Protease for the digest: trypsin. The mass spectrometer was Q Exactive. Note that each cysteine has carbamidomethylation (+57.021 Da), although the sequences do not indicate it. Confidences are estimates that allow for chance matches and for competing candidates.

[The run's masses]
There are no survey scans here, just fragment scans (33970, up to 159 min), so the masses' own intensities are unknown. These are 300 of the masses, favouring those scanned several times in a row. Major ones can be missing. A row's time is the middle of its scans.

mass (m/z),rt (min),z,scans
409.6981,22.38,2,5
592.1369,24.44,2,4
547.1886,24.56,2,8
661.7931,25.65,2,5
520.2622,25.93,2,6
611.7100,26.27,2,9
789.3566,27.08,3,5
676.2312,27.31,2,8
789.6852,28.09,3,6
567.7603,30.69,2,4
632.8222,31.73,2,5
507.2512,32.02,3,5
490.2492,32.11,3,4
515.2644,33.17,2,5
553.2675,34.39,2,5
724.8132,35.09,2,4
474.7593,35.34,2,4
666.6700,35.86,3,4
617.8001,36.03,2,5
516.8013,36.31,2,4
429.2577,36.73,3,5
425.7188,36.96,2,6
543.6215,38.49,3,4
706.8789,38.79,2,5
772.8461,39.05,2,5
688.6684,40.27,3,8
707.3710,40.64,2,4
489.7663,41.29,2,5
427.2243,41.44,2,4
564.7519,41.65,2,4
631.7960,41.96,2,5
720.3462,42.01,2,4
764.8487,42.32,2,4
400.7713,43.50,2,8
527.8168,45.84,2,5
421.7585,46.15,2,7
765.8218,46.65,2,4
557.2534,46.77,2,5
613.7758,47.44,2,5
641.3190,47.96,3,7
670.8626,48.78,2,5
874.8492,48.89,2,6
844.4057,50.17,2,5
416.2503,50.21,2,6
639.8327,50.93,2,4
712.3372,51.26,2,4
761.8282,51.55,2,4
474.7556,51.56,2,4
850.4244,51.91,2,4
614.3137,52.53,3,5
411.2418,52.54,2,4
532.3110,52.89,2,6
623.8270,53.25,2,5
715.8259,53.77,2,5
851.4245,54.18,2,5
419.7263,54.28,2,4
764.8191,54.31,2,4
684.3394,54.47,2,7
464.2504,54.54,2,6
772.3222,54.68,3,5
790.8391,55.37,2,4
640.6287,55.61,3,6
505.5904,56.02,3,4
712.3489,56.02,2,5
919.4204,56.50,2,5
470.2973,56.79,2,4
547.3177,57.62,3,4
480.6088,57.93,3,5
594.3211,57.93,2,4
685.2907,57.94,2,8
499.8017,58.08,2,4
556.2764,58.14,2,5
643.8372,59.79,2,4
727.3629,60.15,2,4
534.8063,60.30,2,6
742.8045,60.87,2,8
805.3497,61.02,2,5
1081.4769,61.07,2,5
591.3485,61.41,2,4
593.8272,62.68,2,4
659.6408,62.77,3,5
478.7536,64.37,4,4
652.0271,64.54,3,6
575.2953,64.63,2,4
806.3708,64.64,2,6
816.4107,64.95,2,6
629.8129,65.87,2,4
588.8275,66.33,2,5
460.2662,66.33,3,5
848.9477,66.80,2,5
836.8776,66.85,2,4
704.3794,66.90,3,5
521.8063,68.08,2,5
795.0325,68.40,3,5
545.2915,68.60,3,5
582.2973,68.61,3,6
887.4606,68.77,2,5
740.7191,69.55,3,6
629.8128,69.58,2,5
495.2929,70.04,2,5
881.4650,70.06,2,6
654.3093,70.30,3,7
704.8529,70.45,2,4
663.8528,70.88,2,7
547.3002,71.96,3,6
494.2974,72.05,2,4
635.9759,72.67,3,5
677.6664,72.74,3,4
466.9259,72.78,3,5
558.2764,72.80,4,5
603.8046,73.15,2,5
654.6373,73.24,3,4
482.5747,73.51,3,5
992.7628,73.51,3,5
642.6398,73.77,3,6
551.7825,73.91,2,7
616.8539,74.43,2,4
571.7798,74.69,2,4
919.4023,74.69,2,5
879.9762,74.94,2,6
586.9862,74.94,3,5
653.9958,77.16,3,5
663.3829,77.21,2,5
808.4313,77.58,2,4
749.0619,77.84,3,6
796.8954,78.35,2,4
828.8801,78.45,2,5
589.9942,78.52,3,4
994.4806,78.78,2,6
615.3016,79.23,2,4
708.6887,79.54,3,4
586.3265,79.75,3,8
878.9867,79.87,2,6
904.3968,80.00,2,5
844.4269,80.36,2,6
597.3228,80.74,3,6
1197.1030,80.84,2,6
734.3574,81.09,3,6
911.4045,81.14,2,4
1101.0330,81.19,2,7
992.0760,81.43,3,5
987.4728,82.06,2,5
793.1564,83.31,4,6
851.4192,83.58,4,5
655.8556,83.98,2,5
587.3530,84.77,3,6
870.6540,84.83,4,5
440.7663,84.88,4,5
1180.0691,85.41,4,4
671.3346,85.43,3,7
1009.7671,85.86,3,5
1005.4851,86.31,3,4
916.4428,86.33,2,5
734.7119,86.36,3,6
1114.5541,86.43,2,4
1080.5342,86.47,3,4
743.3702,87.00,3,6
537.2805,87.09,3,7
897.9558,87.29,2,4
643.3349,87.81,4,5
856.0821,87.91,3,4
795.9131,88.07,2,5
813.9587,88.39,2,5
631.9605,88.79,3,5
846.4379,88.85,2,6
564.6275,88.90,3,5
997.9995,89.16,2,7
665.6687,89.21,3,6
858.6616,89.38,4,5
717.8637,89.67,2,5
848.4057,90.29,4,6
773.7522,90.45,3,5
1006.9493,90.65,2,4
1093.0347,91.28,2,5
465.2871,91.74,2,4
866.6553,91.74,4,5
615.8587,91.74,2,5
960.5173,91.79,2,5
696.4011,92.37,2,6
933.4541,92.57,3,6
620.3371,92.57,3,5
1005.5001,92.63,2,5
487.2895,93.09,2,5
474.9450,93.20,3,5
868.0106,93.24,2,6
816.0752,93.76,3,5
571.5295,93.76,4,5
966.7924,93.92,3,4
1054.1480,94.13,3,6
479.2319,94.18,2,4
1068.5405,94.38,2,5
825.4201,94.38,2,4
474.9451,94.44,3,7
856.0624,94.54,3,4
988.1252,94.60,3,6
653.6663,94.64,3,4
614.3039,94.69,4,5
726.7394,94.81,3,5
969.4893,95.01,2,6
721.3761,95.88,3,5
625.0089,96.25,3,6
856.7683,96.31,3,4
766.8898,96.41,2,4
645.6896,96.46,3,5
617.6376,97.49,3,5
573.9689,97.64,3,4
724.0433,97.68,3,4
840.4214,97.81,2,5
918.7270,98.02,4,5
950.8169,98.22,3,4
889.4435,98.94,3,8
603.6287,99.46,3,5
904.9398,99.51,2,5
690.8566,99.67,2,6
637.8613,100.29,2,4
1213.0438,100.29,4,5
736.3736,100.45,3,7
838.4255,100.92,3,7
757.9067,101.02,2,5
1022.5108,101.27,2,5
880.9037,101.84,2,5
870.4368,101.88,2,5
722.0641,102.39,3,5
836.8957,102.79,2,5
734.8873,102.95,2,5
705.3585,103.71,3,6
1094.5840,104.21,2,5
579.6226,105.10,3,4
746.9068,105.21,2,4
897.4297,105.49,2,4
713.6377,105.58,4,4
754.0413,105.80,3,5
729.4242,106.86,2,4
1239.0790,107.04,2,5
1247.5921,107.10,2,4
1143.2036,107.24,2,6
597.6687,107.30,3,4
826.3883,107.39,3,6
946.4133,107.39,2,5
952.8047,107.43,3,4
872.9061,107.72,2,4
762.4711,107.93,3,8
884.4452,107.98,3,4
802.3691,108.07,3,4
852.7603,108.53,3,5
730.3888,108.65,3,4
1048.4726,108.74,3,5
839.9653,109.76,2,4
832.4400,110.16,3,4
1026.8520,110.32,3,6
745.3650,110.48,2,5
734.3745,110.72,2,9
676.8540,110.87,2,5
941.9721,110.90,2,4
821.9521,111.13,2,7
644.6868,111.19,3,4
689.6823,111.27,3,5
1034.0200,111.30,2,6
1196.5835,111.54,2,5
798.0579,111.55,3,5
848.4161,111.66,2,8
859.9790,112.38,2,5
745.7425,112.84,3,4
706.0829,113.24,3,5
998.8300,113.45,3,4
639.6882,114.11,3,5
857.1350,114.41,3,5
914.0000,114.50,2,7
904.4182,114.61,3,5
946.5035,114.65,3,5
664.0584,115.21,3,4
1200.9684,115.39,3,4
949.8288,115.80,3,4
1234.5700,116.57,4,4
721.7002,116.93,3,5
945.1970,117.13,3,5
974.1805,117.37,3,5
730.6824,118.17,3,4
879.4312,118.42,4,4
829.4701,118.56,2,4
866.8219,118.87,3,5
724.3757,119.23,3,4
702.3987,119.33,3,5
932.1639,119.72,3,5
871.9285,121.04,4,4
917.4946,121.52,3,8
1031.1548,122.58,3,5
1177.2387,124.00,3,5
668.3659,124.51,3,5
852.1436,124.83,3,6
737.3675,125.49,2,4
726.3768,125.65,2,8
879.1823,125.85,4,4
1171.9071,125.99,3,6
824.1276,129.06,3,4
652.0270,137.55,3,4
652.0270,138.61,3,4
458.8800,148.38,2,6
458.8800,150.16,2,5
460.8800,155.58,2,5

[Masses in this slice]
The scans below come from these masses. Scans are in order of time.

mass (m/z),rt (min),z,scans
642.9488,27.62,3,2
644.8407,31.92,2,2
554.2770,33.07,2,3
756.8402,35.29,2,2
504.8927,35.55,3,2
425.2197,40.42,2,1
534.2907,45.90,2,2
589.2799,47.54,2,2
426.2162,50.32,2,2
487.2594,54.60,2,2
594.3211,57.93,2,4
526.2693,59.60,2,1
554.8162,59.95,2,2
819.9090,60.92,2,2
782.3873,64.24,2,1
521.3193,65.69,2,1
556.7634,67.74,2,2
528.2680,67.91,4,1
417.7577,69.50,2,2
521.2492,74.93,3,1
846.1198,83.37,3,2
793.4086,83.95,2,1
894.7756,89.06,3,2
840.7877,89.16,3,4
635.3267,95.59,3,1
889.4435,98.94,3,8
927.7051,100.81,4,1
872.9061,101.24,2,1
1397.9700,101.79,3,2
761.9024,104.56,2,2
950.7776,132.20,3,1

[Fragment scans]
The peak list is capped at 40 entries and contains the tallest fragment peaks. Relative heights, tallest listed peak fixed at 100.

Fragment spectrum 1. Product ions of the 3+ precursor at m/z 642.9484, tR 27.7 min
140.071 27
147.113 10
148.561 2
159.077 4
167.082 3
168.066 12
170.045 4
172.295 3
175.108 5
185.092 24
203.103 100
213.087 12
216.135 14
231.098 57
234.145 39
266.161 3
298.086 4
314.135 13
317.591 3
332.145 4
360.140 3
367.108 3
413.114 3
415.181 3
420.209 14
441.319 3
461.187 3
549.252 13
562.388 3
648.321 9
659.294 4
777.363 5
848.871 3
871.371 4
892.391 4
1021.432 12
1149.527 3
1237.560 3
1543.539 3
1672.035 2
Fragment matches:
m/z 147.113: y1
m/z 203.103: a2
m/z 213.087: b2-H2O
m/z 216.135: y2-H2O
m/z 231.098: b2
m/z 234.145: y2
m/z 314.135: b3-H2O
m/z 332.145: b3
m/z 360.140: TEE internal
m/z 415.181: b4-H2O
m/z 420.209: y4
m/z 461.187: ETTE internal
m/z 549.252: y5
m/z 648.321: y6
m/z 777.363: y7
m/z 848.871: y15^2+
m/z 892.391: y8
m/z 1021.432: y9
m/z 1149.527: y10
Sequences that fit:
  TETTEESKEDEVEGESK 0.99

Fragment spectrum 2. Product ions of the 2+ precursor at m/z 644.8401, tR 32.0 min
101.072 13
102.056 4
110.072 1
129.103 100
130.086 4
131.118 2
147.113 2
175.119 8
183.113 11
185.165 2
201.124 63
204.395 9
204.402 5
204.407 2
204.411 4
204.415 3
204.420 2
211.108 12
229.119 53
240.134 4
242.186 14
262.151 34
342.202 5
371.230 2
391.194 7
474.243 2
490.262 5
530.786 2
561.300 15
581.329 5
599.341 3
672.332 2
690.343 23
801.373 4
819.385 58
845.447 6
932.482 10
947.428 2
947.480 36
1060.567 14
Fragment matches:
m/z 102.056: a1
m/z 175.119: y1
m/z 201.124: a2
m/z 211.108: b2-H2O
m/z 229.119: b2
m/z 242.186: IK internal
m/z 262.151: y2
m/z 342.202: b3
m/z 371.230: IKE internal
m/z 391.194: y3
m/z 474.243: y8^2+
m/z 490.262: y4
m/z 530.786: y9^2+
m/z 561.300: y5
m/z 581.329: b5-H2O
m/z 599.341: b5
m/z 672.332: y6-H2O
m/z 690.343: y6
m/z 801.373: y7-H2O
m/z 819.385: y7
m/z 947.480: y8
m/z 1060.567: y9
Sequences that fit:
  EVIKEEAVESR 0.99

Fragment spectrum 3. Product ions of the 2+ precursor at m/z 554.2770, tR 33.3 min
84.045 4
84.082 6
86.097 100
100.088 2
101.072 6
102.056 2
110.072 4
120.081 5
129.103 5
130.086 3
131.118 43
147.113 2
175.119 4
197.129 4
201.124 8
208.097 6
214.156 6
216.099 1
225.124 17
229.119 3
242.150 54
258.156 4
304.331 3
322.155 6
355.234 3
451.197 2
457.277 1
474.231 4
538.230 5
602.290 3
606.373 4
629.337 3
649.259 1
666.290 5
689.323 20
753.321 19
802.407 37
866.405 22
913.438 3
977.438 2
Fragment matches:
m/z 84.045: immonium E-H2O
m/z 86.097: immonium L/I
m/z 101.072: immonium Q
m/z 102.056: immonium E
m/z 175.119: y1
m/z 201.124: LS internal
m/z 214.156: a2
m/z 216.099: SQ internal
m/z 225.124: b2-NH3
m/z 242.150: b2
m/z 258.156: y2-CH4SO
m/z 322.155: y2
m/z 355.234: b3
m/z 451.197: y3
m/z 474.231: y4-CH4SO
m/z 538.230: y4
m/z 602.290: y5-CH4SO
m/z 649.259: y5-NH3
m/z 666.290: y5
m/z 689.323: y6-CH4SO
m/z 753.321: y6
m/z 802.407: y7-CH4SO
m/z 866.405: y7
m/z 977.438: y8-NH3
Sequences that fit:
  LQLSQSEM[Oxidation]R 0.99

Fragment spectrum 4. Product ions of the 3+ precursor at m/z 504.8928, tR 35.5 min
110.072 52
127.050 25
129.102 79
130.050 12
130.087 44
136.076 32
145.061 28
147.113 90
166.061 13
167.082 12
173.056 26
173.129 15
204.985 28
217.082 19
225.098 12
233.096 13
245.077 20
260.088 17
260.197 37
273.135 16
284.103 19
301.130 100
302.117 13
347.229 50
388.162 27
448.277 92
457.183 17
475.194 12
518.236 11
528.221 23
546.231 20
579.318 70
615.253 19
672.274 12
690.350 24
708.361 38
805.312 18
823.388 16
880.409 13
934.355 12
Fragment matches:
m/z 110.072: immonium H
m/z 127.050: SG-H2O internal
m/z 129.102: y1-H2O
m/z 130.087: y1-NH3
m/z 136.076: immonium Y
m/z 145.061: SG internal
m/z 147.113: y1
m/z 173.056: GD internal
m/z 217.082: DE-CO internal
m/z 225.098: HS internal
m/z 233.096: MT internal
m/z 245.077: DE internal
m/z 260.088: SGD internal
m/z 260.197: y2
m/z 273.135: a2
m/z 301.130: b2
m/z 347.229: y3
m/z 388.162: b3
m/z 448.277: y4
m/z 457.183: b4-H2O
m/z 475.194: b4
m/z 518.236: a5
m/z 528.221: b5-H2O
m/z 546.231: b5
m/z 579.318: y5
m/z 615.253: b6-H2O
m/z 672.274: b7-H2O
m/z 690.350: y6-H2O
m/z 708.361: y6
m/z 805.312: b8
m/z 823.388: y7
m/z 880.409: y8
m/z 934.355: b9
Sequences that fit:
  YHSSASGDEMTSLK 0.99

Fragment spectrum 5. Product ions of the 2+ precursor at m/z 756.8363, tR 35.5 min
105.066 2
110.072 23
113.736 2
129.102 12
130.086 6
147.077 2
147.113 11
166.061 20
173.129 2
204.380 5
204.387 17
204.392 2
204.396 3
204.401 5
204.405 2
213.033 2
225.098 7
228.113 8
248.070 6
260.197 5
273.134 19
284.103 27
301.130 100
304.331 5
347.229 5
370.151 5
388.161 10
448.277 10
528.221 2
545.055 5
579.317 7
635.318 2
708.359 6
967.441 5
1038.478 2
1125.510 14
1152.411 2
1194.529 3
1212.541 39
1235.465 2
Same neutral mass as scan 4, in a different charge state and at about the same time. Recurring here: that scan's b2, b3, y1, y2, y3, y4, y5 and y6.
Fragment matches:
m/z 110.072: immonium H
m/z 129.102: y1-H2O
m/z 130.086: y1-NH3
m/z 147.113: y1
m/z 225.098: HS internal
m/z 260.197: y2
m/z 273.134: a2
m/z 301.130: b2
m/z 347.229: y3
m/z 370.151: b3-H2O
m/z 388.161: b3
m/z 448.277: y4
m/z 528.221: b5-H2O
m/z 579.317: y5
m/z 708.359: y6
m/z 967.441: y9
m/z 1038.478: y10
m/z 1125.510: y11
m/z 1194.529: y12-H2O
m/z 1212.541: y12
m/z 1235.465: b12-H2O
Sequences that fit:
  YHSSASGDEMTSLK 0.99

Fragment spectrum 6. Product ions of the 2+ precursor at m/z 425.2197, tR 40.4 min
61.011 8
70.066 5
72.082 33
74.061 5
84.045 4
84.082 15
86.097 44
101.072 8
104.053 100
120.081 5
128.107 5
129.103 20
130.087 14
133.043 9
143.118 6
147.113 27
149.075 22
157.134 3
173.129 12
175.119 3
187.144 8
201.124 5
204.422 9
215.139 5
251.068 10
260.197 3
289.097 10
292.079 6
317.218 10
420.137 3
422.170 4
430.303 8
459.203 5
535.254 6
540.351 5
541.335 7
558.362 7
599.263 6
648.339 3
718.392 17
Fragment matches:
m/z 84.045: immonium Q-NH3
m/z 84.082: immonium K-NH3
m/z 86.097: immonium L/I
m/z 101.072: immonium Q
m/z 104.053: immonium M
m/z 129.103: y1-H2O
m/z 130.087: y1-NH3
m/z 133.043: immonium C(cam)
m/z 147.113: y1
m/z 260.197: y2
m/z 289.097: CQ internal
m/z 292.079: b2
m/z 317.218: y3
m/z 420.137: b3
m/z 430.303: y4
m/z 459.203: CQIG internal
m/z 541.335: y5-NH3
m/z 558.362: y5
m/z 718.392: y6
Sequences that fit:
  MCQIGIK 0.99

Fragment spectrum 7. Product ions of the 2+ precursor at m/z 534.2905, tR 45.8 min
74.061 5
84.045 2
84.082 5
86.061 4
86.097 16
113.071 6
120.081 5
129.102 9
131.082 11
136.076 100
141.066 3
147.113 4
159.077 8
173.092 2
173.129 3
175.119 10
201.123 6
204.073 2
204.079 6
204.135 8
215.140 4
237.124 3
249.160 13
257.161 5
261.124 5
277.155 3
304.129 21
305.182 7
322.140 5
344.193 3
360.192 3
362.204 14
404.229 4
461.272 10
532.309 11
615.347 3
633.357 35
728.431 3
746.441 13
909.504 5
Fragment matches:
m/z 74.061: immonium T
m/z 84.082: immonium K-NH3
m/z 86.097: immonium L/I
m/z 129.102: y1-H2O
m/z 131.082: a2
m/z 136.076: immonium Y
m/z 141.066: b2-H2O
m/z 147.113: y1
m/z 159.077: b2
m/z 173.092: TA internal
m/z 204.135: y2
m/z 215.140: LT internal
m/z 249.160: YL-CO internal
m/z 277.155: YL internal
m/z 304.129: b3-H2O
m/z 305.182: y3
m/z 322.140: b3
m/z 344.193: y4-H2O
m/z 362.204: y4
m/z 461.272: y5
m/z 532.309: y6
m/z 615.347: y7-H2O
m/z 633.357: y7
m/z 728.431: y8-H2O
m/z 746.441: y8
m/z 909.504: y9
Sequences that fit:
  GTYLTAVGTGK 0.99

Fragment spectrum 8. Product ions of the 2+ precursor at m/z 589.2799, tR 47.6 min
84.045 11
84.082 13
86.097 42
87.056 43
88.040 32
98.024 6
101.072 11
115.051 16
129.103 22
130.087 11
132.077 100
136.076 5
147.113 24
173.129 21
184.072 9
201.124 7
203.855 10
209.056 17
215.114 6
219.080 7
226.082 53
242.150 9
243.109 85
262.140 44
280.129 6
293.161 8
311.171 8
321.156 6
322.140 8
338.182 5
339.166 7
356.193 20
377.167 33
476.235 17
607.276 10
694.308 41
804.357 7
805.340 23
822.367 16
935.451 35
Fragment matches:
m/z 84.045: immonium Q-NH3
m/z 84.082: immonium K-NH3
m/z 86.097: immonium L/I
m/z 87.056: a1
m/z 88.040: immonium D
m/z 101.072: immonium Q
m/z 129.103: y1-H2O
m/z 130.087: y1-NH3
m/z 147.113: y1
m/z 215.114: a2
m/z 219.080: SM internal
m/z 226.082: b2-NH3
m/z 242.150: QL internal
m/z 243.109: b2
m/z 262.140: y2
m/z 338.182: b3-H2O
m/z 339.166: b3-NH3
m/z 356.193: b3
m/z 377.167: y3
m/z 476.235: y4
m/z 607.276: y5
m/z 694.308: y6
m/z 804.357: y7-H2O
m/z 805.340: y7-NH3
m/z 822.367: y7
m/z 935.451: y8
Sequences that fit:
  NQLQSMVDDK 0.99

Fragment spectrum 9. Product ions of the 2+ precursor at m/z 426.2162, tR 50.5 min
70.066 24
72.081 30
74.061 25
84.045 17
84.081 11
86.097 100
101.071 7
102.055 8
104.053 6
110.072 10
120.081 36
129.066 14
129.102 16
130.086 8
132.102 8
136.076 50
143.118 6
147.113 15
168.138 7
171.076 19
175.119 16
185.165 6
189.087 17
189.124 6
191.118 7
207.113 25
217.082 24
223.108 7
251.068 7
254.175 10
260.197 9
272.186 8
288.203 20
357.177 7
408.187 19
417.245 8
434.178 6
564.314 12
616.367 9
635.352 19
Fragment matches:
m/z 74.061: a1
m/z 84.045: immonium E-H2O
m/z 86.097: immonium L/I
m/z 102.055: immonium E
m/z 120.081: immonium F
m/z 175.119: y1
m/z 189.087: a2
m/z 217.082: b2
m/z 288.203: y2
m/z 417.245: y3
m/z 564.314: y4
m/z 635.352: y5
Sequences that fit:
  TDAFELR 0.99

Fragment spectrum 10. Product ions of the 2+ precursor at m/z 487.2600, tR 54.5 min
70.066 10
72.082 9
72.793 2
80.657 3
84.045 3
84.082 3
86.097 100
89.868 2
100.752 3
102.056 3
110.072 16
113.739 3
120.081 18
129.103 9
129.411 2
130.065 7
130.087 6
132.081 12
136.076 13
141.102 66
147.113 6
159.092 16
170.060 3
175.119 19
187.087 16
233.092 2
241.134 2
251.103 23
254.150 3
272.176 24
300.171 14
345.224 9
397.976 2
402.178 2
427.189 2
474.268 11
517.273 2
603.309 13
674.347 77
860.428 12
Fragment matches:
m/z 84.045: immonium E-H2O
m/z 86.097: immonium L/I
m/z 102.056: immonium E
m/z 159.092: immonium W
m/z 175.119: y1
m/z 272.176: a2
m/z 300.171: b2
m/z 345.224: y3
m/z 474.268: y4
m/z 603.309: y5
m/z 674.347: y6
m/z 860.428: y7
Sequences that fit:
  LWAEEGIR 0.99

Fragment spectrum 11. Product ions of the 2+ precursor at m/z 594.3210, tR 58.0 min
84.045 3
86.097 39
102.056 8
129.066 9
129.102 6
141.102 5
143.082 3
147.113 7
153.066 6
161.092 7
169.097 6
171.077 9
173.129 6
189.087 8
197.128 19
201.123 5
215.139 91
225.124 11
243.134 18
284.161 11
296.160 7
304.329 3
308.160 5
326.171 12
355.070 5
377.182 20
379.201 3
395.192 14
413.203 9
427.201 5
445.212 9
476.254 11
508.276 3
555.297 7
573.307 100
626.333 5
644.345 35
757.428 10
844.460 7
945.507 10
Fragment matches:
m/z 84.045: immonium E-H2O
m/z 86.097: immonium L/I
m/z 102.056: a1
m/z 129.102: y1-H2O
m/z 141.102: AP-CO internal
m/z 147.113: y1
m/z 161.092: TS-CO internal
m/z 169.097: AP internal
m/z 171.077: TS-H2O internal
m/z 173.129: SL-CO internal
m/z 189.087: TS internal
m/z 201.123: SL internal
m/z 215.139: a2
m/z 225.124: b2-H2O
m/z 243.134: b2
m/z 296.160: PPT internal
m/z 326.171: b3-H2O
m/z 379.201: y3
m/z 413.203: b4-H2O
m/z 427.201: PPTM internal
m/z 476.254: y4
m/z 555.297: y5-H2O
m/z 573.307: y5
m/z 626.333: y6-H2O
m/z 644.345: y6
m/z 757.428: y7
m/z 844.460: y8
m/z 945.507: y9
Sequences that fit:
  EITSLAPPTMK 0.99

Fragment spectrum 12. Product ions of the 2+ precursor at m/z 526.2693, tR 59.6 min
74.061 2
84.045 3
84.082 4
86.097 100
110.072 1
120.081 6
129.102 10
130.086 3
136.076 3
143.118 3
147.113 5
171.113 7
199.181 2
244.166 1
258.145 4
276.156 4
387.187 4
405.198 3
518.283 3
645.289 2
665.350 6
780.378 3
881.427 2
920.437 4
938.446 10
Fragment matches:
m/z 74.061: immonium T
m/z 84.045: immonium E-H2O
m/z 84.082: immonium K-NH3
m/z 86.097: immonium L/I
m/z 120.081: immonium F
m/z 129.102: y1-H2O
m/z 130.086: y1-NH3
m/z 143.118: a2
m/z 147.113: y1
m/z 171.113: b2
m/z 244.166: a3
m/z 258.145: y2-H2O
m/z 276.156: y2
m/z 387.187: b4
m/z 405.198: y3
m/z 518.283: y4
m/z 665.350: y5
m/z 780.378: y6
m/z 881.427: y7
m/z 920.437: y8-H2O
m/z 938.446: y8
Sequences that fit:
  IGTDFLEEK 0.99

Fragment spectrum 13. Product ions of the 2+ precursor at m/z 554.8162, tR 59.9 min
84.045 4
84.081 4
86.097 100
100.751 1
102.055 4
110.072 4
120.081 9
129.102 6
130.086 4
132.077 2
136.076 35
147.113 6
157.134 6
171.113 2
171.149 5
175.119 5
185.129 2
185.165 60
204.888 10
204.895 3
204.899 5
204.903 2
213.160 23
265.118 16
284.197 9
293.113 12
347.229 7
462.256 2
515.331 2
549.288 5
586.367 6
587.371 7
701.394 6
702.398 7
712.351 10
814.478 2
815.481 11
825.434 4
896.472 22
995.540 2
Fragment matches:
m/z 84.081: immonium K-NH3
m/z 86.097: immonium L/I
m/z 129.102: y1-H2O
m/z 130.086: y1-NH3
m/z 136.076: immonium Y
m/z 147.113: y1
m/z 157.134: AL-CO internal
m/z 171.113: VA internal
m/z 185.129: AL internal
m/z 185.165: a2
m/z 213.160: b2
m/z 284.197: b3
m/z 347.229: y3
m/z 462.256: y4
m/z 549.288: y5
m/z 712.351: y6
m/z 825.434: y7
m/z 896.472: y8
m/z 995.540: y9
Sequences that fit:
  IVALYSDSLK 0.99

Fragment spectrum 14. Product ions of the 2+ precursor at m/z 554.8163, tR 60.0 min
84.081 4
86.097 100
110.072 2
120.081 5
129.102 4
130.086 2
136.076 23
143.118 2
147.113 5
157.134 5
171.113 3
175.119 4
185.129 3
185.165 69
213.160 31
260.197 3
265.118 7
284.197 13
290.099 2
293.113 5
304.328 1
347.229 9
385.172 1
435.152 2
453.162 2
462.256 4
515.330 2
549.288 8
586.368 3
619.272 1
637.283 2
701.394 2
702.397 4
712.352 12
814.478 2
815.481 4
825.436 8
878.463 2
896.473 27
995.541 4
The same precursor as scan 13 and at about the same time. The peaks in common include that scan's y1, y3, y4, y5, y6, y7, y8 and y9.
Fragment matches:
m/z 84.081: immonium K-NH3
m/z 86.097: immonium L/I
m/z 129.102: y1-H2O
m/z 130.086: y1-NH3
m/z 136.076: immonium Y
m/z 143.118: VA-CO internal
m/z 147.113: y1
m/z 157.134: AL-CO internal
m/z 171.113: VA internal
m/z 185.129: AL internal
m/z 185.165: a2
m/z 213.160: b2
m/z 260.197: y2
m/z 284.197: b3
m/z 290.099: SDS internal
m/z 347.229: y3
m/z 453.162: YSDS internal
m/z 462.256: y4
m/z 549.288: y5
m/z 712.352: y6
m/z 825.436: y7
m/z 878.463: y8-H2O
m/z 896.473: y8
m/z 995.541: y9
Sequences that fit:
  IVALYSDSLK 0.99

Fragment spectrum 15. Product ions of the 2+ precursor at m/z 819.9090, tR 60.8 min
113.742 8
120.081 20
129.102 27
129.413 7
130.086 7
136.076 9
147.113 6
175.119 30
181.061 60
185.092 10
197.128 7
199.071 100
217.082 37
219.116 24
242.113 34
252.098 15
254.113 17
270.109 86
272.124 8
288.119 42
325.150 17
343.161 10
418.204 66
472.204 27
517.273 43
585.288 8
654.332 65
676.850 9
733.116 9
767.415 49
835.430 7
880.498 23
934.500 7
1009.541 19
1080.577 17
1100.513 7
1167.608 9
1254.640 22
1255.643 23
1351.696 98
Fragment matches:
m/z 175.119: y1
m/z 185.092: PS internal
m/z 199.071: b2-H2O
m/z 217.082: b2
m/z 254.113: PSS-H2O internal
m/z 270.109: b3-H2O
m/z 272.124: PSS internal
m/z 288.119: b3
m/z 343.161: SAPS internal
m/z 418.204: y4
m/z 472.204: b5
m/z 517.273: y5
m/z 585.288: PSSAEL internal
m/z 654.332: y6
m/z 767.415: y7
m/z 880.498: y8
m/z 1009.541: y9
m/z 1080.577: y10
m/z 1167.608: y11
m/z 1254.640: y12
m/z 1255.643: y12 13C
m/z 1351.696: y13
Sequences that fit:
  [Acetyl]-SSAPSSAELLHVGGER 0.99

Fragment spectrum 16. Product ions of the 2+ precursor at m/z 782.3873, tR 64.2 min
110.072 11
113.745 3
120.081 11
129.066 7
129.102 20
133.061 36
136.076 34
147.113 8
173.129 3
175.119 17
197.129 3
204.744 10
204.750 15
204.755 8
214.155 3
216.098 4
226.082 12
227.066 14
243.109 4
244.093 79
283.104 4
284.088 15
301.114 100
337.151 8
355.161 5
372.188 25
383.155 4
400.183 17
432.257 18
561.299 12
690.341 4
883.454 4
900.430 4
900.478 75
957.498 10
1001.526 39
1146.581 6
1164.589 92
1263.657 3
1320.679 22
Fragment matches:
m/z 136.076: immonium Y
m/z 175.119: y1
m/z 216.098: a2
m/z 226.082: b2-H2O
m/z 227.066: b2-NH3
m/z 244.093: b2
m/z 283.104: b3-H2O
m/z 284.088: b3-NH3
m/z 301.114: b3
m/z 372.188: a4
m/z 383.155: b4-NH3
m/z 400.183: b4
m/z 432.257: y4
m/z 561.299: y5
m/z 690.341: y6
m/z 883.454: y8-NH3
m/z 900.478: y8
m/z 1001.526: y9
m/z 1146.581: y10-H2O
m/z 1164.589: y10
m/z 1263.657: y11
m/z 1320.679: y12
Sequences that fit:
  DQGVYTPLEEGSLR 0.99

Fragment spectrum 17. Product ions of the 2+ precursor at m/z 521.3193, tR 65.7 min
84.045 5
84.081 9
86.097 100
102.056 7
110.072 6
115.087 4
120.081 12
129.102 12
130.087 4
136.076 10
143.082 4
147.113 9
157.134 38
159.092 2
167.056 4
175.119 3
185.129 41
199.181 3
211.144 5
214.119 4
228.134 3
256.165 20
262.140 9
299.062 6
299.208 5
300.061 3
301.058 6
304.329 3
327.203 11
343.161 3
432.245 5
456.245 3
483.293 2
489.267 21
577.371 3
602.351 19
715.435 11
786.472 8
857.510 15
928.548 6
Fragment matches:
m/z 84.081: immonium K-NH3
m/z 86.097: immonium L/I
m/z 115.087: AA-CO internal
m/z 129.102: y1-H2O
m/z 130.087: y1-NH3
m/z 143.082: AA internal
m/z 147.113: y1
m/z 157.134: a2
m/z 185.129: b2
m/z 214.119: AAA internal
m/z 228.134: LGG internal
m/z 256.165: b3
m/z 262.140: y2
m/z 299.208: a4
m/z 327.203: b4
m/z 343.161: GGID internal
m/z 432.245: y4
m/z 489.267: y5
m/z 602.351: y6
m/z 715.435: y7
m/z 786.472: y8
m/z 857.510: y9
m/z 928.548: y10
Sequences that fit:
  LAAAILGGIDK 0.99

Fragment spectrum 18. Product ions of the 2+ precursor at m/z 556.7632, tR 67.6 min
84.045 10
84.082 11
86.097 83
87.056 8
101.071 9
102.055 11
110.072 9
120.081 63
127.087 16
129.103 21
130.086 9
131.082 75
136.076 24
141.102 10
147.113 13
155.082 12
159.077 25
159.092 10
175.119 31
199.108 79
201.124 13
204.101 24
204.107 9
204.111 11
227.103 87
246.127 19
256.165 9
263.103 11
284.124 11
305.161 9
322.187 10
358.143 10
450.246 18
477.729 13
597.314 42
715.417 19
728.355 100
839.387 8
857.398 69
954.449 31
Fragment matches:
m/z 84.045: immonium E-H2O
m/z 101.071: immonium Q
m/z 102.055: immonium E
m/z 120.081: immonium F
m/z 131.082: a2
m/z 159.077: b2
m/z 175.119: y1
m/z 199.108: PE-CO internal
m/z 227.103: PE internal
m/z 305.161: y2-NH3
m/z 322.187: y2
m/z 358.143: PEM internal
m/z 450.246: y3
m/z 477.729: y7^2+
m/z 597.314: y4
m/z 728.355: y5
m/z 839.387: y6-H2O
m/z 857.398: y6
m/z 954.449: y7
Sequences that fit:
  SAPEMFQFR 0.99

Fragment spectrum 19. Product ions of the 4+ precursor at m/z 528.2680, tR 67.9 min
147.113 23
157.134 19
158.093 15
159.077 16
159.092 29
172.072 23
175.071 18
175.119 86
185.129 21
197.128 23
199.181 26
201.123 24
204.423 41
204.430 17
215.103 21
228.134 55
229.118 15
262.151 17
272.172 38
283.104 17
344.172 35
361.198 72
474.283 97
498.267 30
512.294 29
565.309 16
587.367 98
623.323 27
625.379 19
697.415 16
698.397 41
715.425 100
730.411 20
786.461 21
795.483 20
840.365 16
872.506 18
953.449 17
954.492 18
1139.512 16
Fragment matches:
m/z 158.093: y1-NH3
m/z 159.092: immonium W
m/z 172.072: GN internal
m/z 175.119: y1
m/z 201.123: DI-CO internal
m/z 229.118: DI internal
m/z 344.172: y2-NH3
m/z 361.198: y2
m/z 474.283: y3
m/z 565.309: b5
m/z 587.367: y4
m/z 698.397: y5-NH3
m/z 715.425: y5
m/z 786.461: y6
m/z 840.365: b7
m/z 953.449: b8
m/z 1139.512: b10
Sequences that fit:
  KGEIHCDIEGNAAQILWR 0.99

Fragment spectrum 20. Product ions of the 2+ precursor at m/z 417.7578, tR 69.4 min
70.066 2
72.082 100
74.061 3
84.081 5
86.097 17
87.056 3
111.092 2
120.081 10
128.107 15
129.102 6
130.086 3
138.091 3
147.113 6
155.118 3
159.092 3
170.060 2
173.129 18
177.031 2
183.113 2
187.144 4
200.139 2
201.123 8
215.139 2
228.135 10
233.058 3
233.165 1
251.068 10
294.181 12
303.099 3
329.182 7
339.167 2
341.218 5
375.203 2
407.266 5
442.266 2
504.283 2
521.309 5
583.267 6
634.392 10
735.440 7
Fragment matches:
m/z 72.082: immonium V
m/z 74.061: immonium T
m/z 84.081: immonium K-NH3
m/z 86.097: immonium L/I
m/z 87.056: immonium N
m/z 120.081: immonium F
m/z 129.102: y1-H2O
m/z 130.086: y1-NH3
m/z 147.113: y1
m/z 173.129: a2
m/z 183.113: b2-H2O
m/z 187.144: TL-CO internal
m/z 200.139: LN-CO internal
m/z 201.123: b2
m/z 215.139: TL internal
m/z 228.135: LN internal
m/z 294.181: y2
m/z 329.182: TLN internal
m/z 341.218: LNL internal
m/z 375.203: NLF internal
m/z 407.266: y3
m/z 442.266: TLNL internal
m/z 504.283: y4-NH3
m/z 521.309: y4
m/z 634.392: y5
m/z 735.440: y6
Sequences that fit:
  VTLNLFK 0.95

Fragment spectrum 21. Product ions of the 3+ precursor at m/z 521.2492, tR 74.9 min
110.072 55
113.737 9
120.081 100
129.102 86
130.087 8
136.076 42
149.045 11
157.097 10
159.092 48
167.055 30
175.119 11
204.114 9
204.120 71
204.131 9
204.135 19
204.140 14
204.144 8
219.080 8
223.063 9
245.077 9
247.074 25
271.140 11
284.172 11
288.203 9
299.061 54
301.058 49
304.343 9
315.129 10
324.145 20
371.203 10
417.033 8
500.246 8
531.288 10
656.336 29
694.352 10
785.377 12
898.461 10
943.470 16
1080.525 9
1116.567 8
Fragment matches:
m/z 110.072: immonium H
m/z 120.081: immonium F
m/z 129.102: y1-H2O
m/z 130.087: y1-NH3
m/z 219.080: a2
m/z 247.074: b2
m/z 271.140: AQA internal
m/z 284.172: y2
m/z 315.129: DAQ internal
m/z 371.203: y3
m/z 500.246: y4
m/z 656.336: y6
m/z 785.377: y7
m/z 898.461: y8
m/z 1116.567: y10
Sequences that fit:
  MDAQAFLEGVESHK 0.99

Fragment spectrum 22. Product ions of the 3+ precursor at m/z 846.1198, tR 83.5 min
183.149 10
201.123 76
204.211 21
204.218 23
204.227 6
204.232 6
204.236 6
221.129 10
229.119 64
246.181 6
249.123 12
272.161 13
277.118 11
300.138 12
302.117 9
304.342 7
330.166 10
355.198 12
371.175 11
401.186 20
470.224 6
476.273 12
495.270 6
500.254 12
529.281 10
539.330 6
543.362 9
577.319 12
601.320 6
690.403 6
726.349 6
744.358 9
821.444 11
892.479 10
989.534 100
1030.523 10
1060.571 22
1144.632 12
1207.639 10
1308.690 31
Fragment matches:
m/z 201.123: a2
m/z 221.129: TF-CO internal
m/z 229.119: b2
m/z 246.181: y2
m/z 249.123: TF internal
m/z 272.161: GTL internal
m/z 300.138: PAM internal
m/z 302.117: PGM[Oxidation] internal
m/z 330.166: b3
m/z 371.175: APAM internal
m/z 401.186: PGM[Oxidation]V internal
m/z 470.224: b5-H2O
m/z 476.273: y4
m/z 495.270: y9^2+
m/z 500.254: PGM[Oxidation]VV internal
m/z 577.319: y5
m/z 601.320: b6
m/z 690.403: y6
m/z 821.444: y7
m/z 892.479: y8
m/z 989.534: y9
m/z 1030.523: b10
m/z 1060.571: y10
m/z 1207.639: y11
m/z 1308.690: y12
Sequences that fit:
  VETGTLKPGM[Oxidation]VVTFAPAMLTTEVK 0.98

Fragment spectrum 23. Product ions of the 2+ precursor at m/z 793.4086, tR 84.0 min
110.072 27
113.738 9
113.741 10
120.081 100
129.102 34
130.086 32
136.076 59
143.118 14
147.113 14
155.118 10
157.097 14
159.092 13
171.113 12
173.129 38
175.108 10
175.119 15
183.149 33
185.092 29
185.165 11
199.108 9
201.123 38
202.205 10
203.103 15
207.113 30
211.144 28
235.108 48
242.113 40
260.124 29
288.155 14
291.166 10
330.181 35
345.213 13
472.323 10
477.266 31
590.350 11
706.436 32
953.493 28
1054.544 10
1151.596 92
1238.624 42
Fragment matches:
m/z 120.081: immonium F
m/z 129.102: y1-H2O
m/z 130.086: y1-NH3
m/z 147.113: y1
m/z 157.097: VG internal
m/z 171.113: PT-CO internal
m/z 173.129: SI-CO internal
m/z 185.092: SP internal
m/z 199.108: PT internal
m/z 201.123: SI internal
m/z 207.113: a2
m/z 235.108: b2
m/z 288.155: SIS internal
m/z 291.166: y3
m/z 330.181: b3-H2O
m/z 477.266: y5
m/z 590.350: y6
m/z 953.493: y9
m/z 1054.544: y10
m/z 1151.596: y11
m/z 1238.624: y12
Sequences that fit:
  FSISPTSFELSVGSK 0.99

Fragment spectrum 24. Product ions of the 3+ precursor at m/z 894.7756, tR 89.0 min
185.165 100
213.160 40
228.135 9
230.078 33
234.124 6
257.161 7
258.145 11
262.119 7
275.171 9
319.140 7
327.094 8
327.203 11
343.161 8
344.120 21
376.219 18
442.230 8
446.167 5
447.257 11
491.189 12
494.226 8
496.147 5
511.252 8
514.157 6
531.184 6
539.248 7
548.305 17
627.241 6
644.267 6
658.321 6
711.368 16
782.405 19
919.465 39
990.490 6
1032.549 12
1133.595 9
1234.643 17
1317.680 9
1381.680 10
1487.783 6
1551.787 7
Fragment matches:
m/z 185.165: a2
m/z 213.160: b2
m/z 228.135: IN internal
m/z 230.078: ND internal
m/z 234.124: NF-CO internal
m/z 257.161: y2-H2O
m/z 258.145: y2-NH3
m/z 262.119: NF internal
m/z 275.171: y2
m/z 319.140: NFG internal
m/z 327.203: b3
m/z 343.161: IND internal
m/z 344.120: NDN internal
m/z 376.219: y3
m/z 442.230: b4
m/z 447.257: y4
m/z 491.189: NDNF internal
m/z 539.248: b5-NH3
m/z 548.305: y5
m/z 711.368: y6
m/z 782.405: y7
m/z 919.465: y8
m/z 990.490: y18^2+
m/z 1032.549: y9
m/z 1133.595: y10
m/z 1234.643: y11
m/z 1317.680: y12-CH4SO
m/z 1381.680: y12
m/z 1487.783: y14-CH4SO
m/z 1551.787: y14
Sequences that fit:
  VINDNFGIEEGLM[Oxidation]TTIHAYTATQK 0.99

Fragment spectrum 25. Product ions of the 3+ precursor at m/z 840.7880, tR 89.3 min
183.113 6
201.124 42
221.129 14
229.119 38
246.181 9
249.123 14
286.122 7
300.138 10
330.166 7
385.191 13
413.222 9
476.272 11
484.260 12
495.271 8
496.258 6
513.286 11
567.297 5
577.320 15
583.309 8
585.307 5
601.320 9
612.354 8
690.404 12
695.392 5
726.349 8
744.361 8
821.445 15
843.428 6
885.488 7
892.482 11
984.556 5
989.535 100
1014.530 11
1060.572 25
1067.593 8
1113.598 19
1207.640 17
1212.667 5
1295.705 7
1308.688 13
Compared with scan 22, the neutral mass is about 16.00 Da lighter. Shared peaks include that scan's y6, y7, y8, y9, y9^2+, y10, y11 and y12. Shifted by that mass: scan 22's b10 to 1014.530.
Fragment matches:
m/z 201.124: a2
m/z 221.129: TF-CO internal
m/z 229.119: b2
m/z 246.181: y2
m/z 249.123: TF internal
m/z 286.122: PGM internal
m/z 300.138: PAM internal
m/z 330.166: b3
m/z 385.191: PGMV internal
m/z 413.222: PAML internal
m/z 476.272: y4
m/z 484.260: PGMVV internal
m/z 495.271: y9^2+
m/z 577.320: y5
m/z 583.309: b6-H2O
m/z 585.307: PGMVVT internal
m/z 601.320: b6
m/z 690.404: y6
m/z 821.445: y7
m/z 892.482: y8
m/z 989.535: y9
m/z 1014.530: b10
m/z 1060.572: y10
m/z 1067.593: y20^2+
m/z 1113.598: b11
m/z 1207.640: y11
m/z 1212.667: b12
m/z 1295.705: b13-H2O
m/z 1308.688: y12
Sequences that fit:
  VETGTLKPGMVVTFAPAMLTTEVK 0.99

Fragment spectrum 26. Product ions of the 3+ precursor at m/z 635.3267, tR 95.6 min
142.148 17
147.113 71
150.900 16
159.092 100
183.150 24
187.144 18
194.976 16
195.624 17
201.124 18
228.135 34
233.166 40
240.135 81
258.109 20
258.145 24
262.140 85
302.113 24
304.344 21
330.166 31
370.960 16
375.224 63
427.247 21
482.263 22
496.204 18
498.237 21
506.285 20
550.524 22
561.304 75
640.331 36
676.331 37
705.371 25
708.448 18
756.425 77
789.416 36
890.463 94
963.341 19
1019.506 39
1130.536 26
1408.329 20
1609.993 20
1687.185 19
Fragment matches:
m/z 147.113: y1
m/z 159.092: immonium W
m/z 228.135: VQ internal
m/z 240.135: b2-H2O
m/z 258.109: QE internal
m/z 258.145: b2
m/z 262.140: y2
m/z 302.113: DW internal
m/z 330.166: IES internal
m/z 375.224: y3
m/z 482.263: b4-H2O
m/z 561.304: y4
m/z 640.331: b6-H2O
m/z 676.331: y5
m/z 789.416: y6
m/z 890.463: y7
m/z 1019.506: y8
m/z 1130.536: y9-NH3
Sequences that fit:
  EKIESAVQETLDWLDK 0.99

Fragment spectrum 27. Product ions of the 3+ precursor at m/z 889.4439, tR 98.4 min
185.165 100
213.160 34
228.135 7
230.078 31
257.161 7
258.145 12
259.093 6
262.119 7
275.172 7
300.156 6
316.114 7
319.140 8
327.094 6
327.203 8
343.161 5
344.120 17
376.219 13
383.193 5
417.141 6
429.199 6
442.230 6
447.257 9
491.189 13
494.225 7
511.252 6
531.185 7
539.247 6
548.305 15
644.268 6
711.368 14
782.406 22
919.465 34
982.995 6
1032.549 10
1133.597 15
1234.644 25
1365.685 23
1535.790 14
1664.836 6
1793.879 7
Relative to scan 24, this peptide measures about 16.00 Da lighter. Recurring here: scan 24's y4, y5, y6, y7, y8, y9, y10 and y11. Moved by the same mass: that scan's y12 to 1365.685, y14 to 1535.790.
Fragment matches:
m/z 185.165: a2
m/z 213.160: b2
m/z 228.135: IN internal
m/z 230.078: ND internal
m/z 257.161: y2-H2O
m/z 258.145: y2-NH3
m/z 259.093: EE internal
m/z 262.119: NF internal
m/z 275.172: y2
m/z 300.156: GIE internal
m/z 316.114: EEG internal
m/z 319.140: NFG internal
m/z 327.203: b3
m/z 343.161: IND internal
m/z 344.120: NDN internal
m/z 376.219: y3
m/z 383.193: y7-NH3^2+
m/z 429.199: GIEE internal
m/z 442.230: b4
m/z 447.257: y4
m/z 491.189: NDNF internal
m/z 539.247: b5-NH3
m/z 548.305: y5
m/z 711.368: y6
m/z 782.406: y7
m/z 919.465: y8
m/z 1032.549: y9
m/z 1133.597: y10
m/z 1234.644: y11
m/z 1365.685: y12
m/z 1535.790: y14
m/z 1664.836: y15
m/z 1793.879: y16
Sequences that fit:
  VINDNFGIEEGLMTTIHAYTATQK 0.99

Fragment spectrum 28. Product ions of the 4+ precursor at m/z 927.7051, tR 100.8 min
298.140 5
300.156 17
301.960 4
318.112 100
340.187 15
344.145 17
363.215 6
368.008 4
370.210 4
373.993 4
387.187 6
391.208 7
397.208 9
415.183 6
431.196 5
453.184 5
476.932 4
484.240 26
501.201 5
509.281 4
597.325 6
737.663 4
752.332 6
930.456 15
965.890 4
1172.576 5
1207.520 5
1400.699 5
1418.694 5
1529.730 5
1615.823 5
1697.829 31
Fragment matches:
m/z 298.140: PAE internal
m/z 300.156: LDA internal
m/z 318.112: b3
m/z 340.187: PIE internal
m/z 344.145: DLD internal
m/z 387.187: DAIS internal
m/z 391.208: PVGH internal
m/z 397.208: y3
m/z 415.183: DLDA internal
m/z 431.196: b4
m/z 453.184: NNSH internal
m/z 484.240: y4
m/z 597.325: y5
m/z 930.456: y8
m/z 1172.576: y10
m/z 1400.699: y12
m/z 1529.730: y13
m/z 1697.829: y15
Sequences that fit:
  AMDLDALNNSHPIEVPVGHPAEIDEIFDAISYSK 0.90

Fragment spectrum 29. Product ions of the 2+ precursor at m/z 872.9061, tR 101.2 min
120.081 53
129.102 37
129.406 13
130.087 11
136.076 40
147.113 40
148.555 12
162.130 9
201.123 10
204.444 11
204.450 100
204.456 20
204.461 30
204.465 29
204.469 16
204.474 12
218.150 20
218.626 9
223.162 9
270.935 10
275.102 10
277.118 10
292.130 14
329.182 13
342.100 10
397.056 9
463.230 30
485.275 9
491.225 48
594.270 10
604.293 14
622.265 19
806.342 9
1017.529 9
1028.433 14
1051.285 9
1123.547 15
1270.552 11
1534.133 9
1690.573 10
Fragment matches:
m/z 120.081: immonium F
m/z 129.102: y1-H2O
m/z 130.087: y1-NH3
m/z 147.113: y1
m/z 201.123: y2-NH3
m/z 218.150: y2
m/z 329.182: y3-H2O
m/z 463.230: a4
m/z 491.225: b4
m/z 594.270: a5
m/z 604.293: y5
m/z 622.265: b5
m/z 1028.433: b8
m/z 1123.547: y9
m/z 1270.552: b10
Sequences that fit:
  [Gln->pyro-Glu]-QIEHMMQFIEQEAK 0.99

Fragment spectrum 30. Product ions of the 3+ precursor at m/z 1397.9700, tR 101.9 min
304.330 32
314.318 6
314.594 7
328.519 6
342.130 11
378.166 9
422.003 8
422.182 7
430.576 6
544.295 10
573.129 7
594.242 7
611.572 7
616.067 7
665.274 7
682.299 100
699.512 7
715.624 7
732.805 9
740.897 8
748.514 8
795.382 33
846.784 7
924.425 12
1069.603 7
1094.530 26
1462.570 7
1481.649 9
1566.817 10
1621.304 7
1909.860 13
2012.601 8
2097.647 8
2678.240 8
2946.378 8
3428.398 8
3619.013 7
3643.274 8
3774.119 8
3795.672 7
Fragment matches:
m/z 342.130: PED internal
m/z 378.166: DVY internal
m/z 422.182: y3
m/z 544.295: b5
m/z 665.274: y5-NH3
m/z 682.299: y5
m/z 795.382: y6
m/z 924.425: y7
m/z 1094.530: y9
m/z 1481.649: y12
Sequences that fit:
  VTLETPDGTQSFECPEDVYILDQAEEEGLELPYSCR isolated at M+2 0.55

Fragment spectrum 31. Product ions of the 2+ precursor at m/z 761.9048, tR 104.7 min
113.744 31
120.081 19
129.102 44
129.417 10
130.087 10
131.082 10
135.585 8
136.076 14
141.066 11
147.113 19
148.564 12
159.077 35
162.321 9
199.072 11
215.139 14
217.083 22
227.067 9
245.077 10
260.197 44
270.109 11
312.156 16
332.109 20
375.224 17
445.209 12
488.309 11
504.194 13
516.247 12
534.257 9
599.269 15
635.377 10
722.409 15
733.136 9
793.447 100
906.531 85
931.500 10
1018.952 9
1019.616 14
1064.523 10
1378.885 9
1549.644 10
Fragment matches:
m/z 120.081: immonium F
m/z 129.102: y1-H2O
m/z 130.087: y1-NH3
m/z 131.082: a2
m/z 141.066: b2-H2O
m/z 147.113: y1
m/z 159.077: b2
m/z 199.072: SE-H2O internal
m/z 215.139: TL internal
m/z 217.083: SE internal
m/z 227.067: ED-H2O internal
m/z 245.077: ED internal
m/z 260.197: y2
m/z 270.109: b3-H2O
m/z 332.109: SED internal
m/z 375.224: y3
m/z 488.309: y4
m/z 504.194: b5
m/z 599.269: b6-H2O
m/z 635.377: y5
m/z 722.409: y6
m/z 793.447: y7
m/z 906.531: y8
m/z 1019.616: y9
Sequences that fit:
  ASEDTLIASFLDLK 0.99

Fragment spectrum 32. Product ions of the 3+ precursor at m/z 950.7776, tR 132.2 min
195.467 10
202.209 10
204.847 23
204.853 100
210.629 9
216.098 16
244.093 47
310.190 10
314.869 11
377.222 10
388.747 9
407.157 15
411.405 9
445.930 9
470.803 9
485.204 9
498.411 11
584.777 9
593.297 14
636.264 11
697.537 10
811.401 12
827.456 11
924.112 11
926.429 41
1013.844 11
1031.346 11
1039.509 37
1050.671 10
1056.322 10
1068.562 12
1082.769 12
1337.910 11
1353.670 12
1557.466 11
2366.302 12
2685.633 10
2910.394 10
Fragment matches:
m/z 216.098: a2
m/z 244.093: b2
m/z 377.222: y3
m/z 407.157: b3
m/z 593.297: y5
m/z 636.264: b6
m/z 811.401: y7
m/z 926.429: y8
m/z 1039.509: y9
m/z 1353.670: y12
Sequences that fit:
  NEYSAAYN[Deamidated]LQDQVNSLIDAFSEMVK 0.55
  NEYSAAYNLQDQ[Deamidated]VNSLIDAFSEMVK 0.15
  NEYSAAYNLQ[Deamidated]DQVNSLIDAFSEMVK 0.15

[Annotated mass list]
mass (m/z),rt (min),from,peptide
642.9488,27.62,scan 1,TETTEESKEDEVEGESK
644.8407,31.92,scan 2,EVIKEEAVESR
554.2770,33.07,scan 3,LQLSQSEM[Oxidation]R
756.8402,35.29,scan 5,YHSSASGDEMTSLK
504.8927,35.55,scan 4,YHSSASGDEMTSLK
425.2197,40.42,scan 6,MCQIGIK
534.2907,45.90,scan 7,GTYLTAVGTGK
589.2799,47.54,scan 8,NQLQSMVDDK
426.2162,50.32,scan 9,TDAFELR
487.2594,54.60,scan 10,LWAEEGIR
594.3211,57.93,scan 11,EITSLAPPTMK
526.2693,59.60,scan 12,IGTDFLEEK
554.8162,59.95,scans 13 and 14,IVALYSDSLK
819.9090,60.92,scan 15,[Acetyl]-SSAPSSAELLHVGGER
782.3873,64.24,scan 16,DQGVYTPLEEGSLR
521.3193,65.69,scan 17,LAAAILGGIDK
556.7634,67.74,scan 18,SAPEMFQFR
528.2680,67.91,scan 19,KGEIHCDIEGNAAQILWR
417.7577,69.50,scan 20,VTLNLFK
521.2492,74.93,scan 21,MDAQAFLEGVESHK
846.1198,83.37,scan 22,VETGTLKPGM[Oxidation]VVTFAPAMLTTEVK
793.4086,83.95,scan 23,FSISPTSFELSVGSK
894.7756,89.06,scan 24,VINDNFGIEEGLM[Oxidation]TTIHAYTATQK
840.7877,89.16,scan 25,VETGTLKPGMVVTFAPAMLTTEVK
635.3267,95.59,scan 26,EKIESAVQETLDWLDK
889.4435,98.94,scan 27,VINDNFGIEEGLMTTIHAYTATQK
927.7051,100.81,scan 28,AMDLDALNNSHPIEVPVGHPAEIDEIFDAISYSK
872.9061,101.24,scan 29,[Gln->pyro-Glu]-QIEHMMQFIEQEAK
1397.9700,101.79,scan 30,VTLETPDGTQSFECPEDVYILDQAEEEGLELPYSCR isolated at M+2 (uncertain)
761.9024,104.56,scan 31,ASEDTLIASFLDLK
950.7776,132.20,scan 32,NEYSAAYN[Deamidated]LQDQVNSLIDAFSEMVK (uncertain)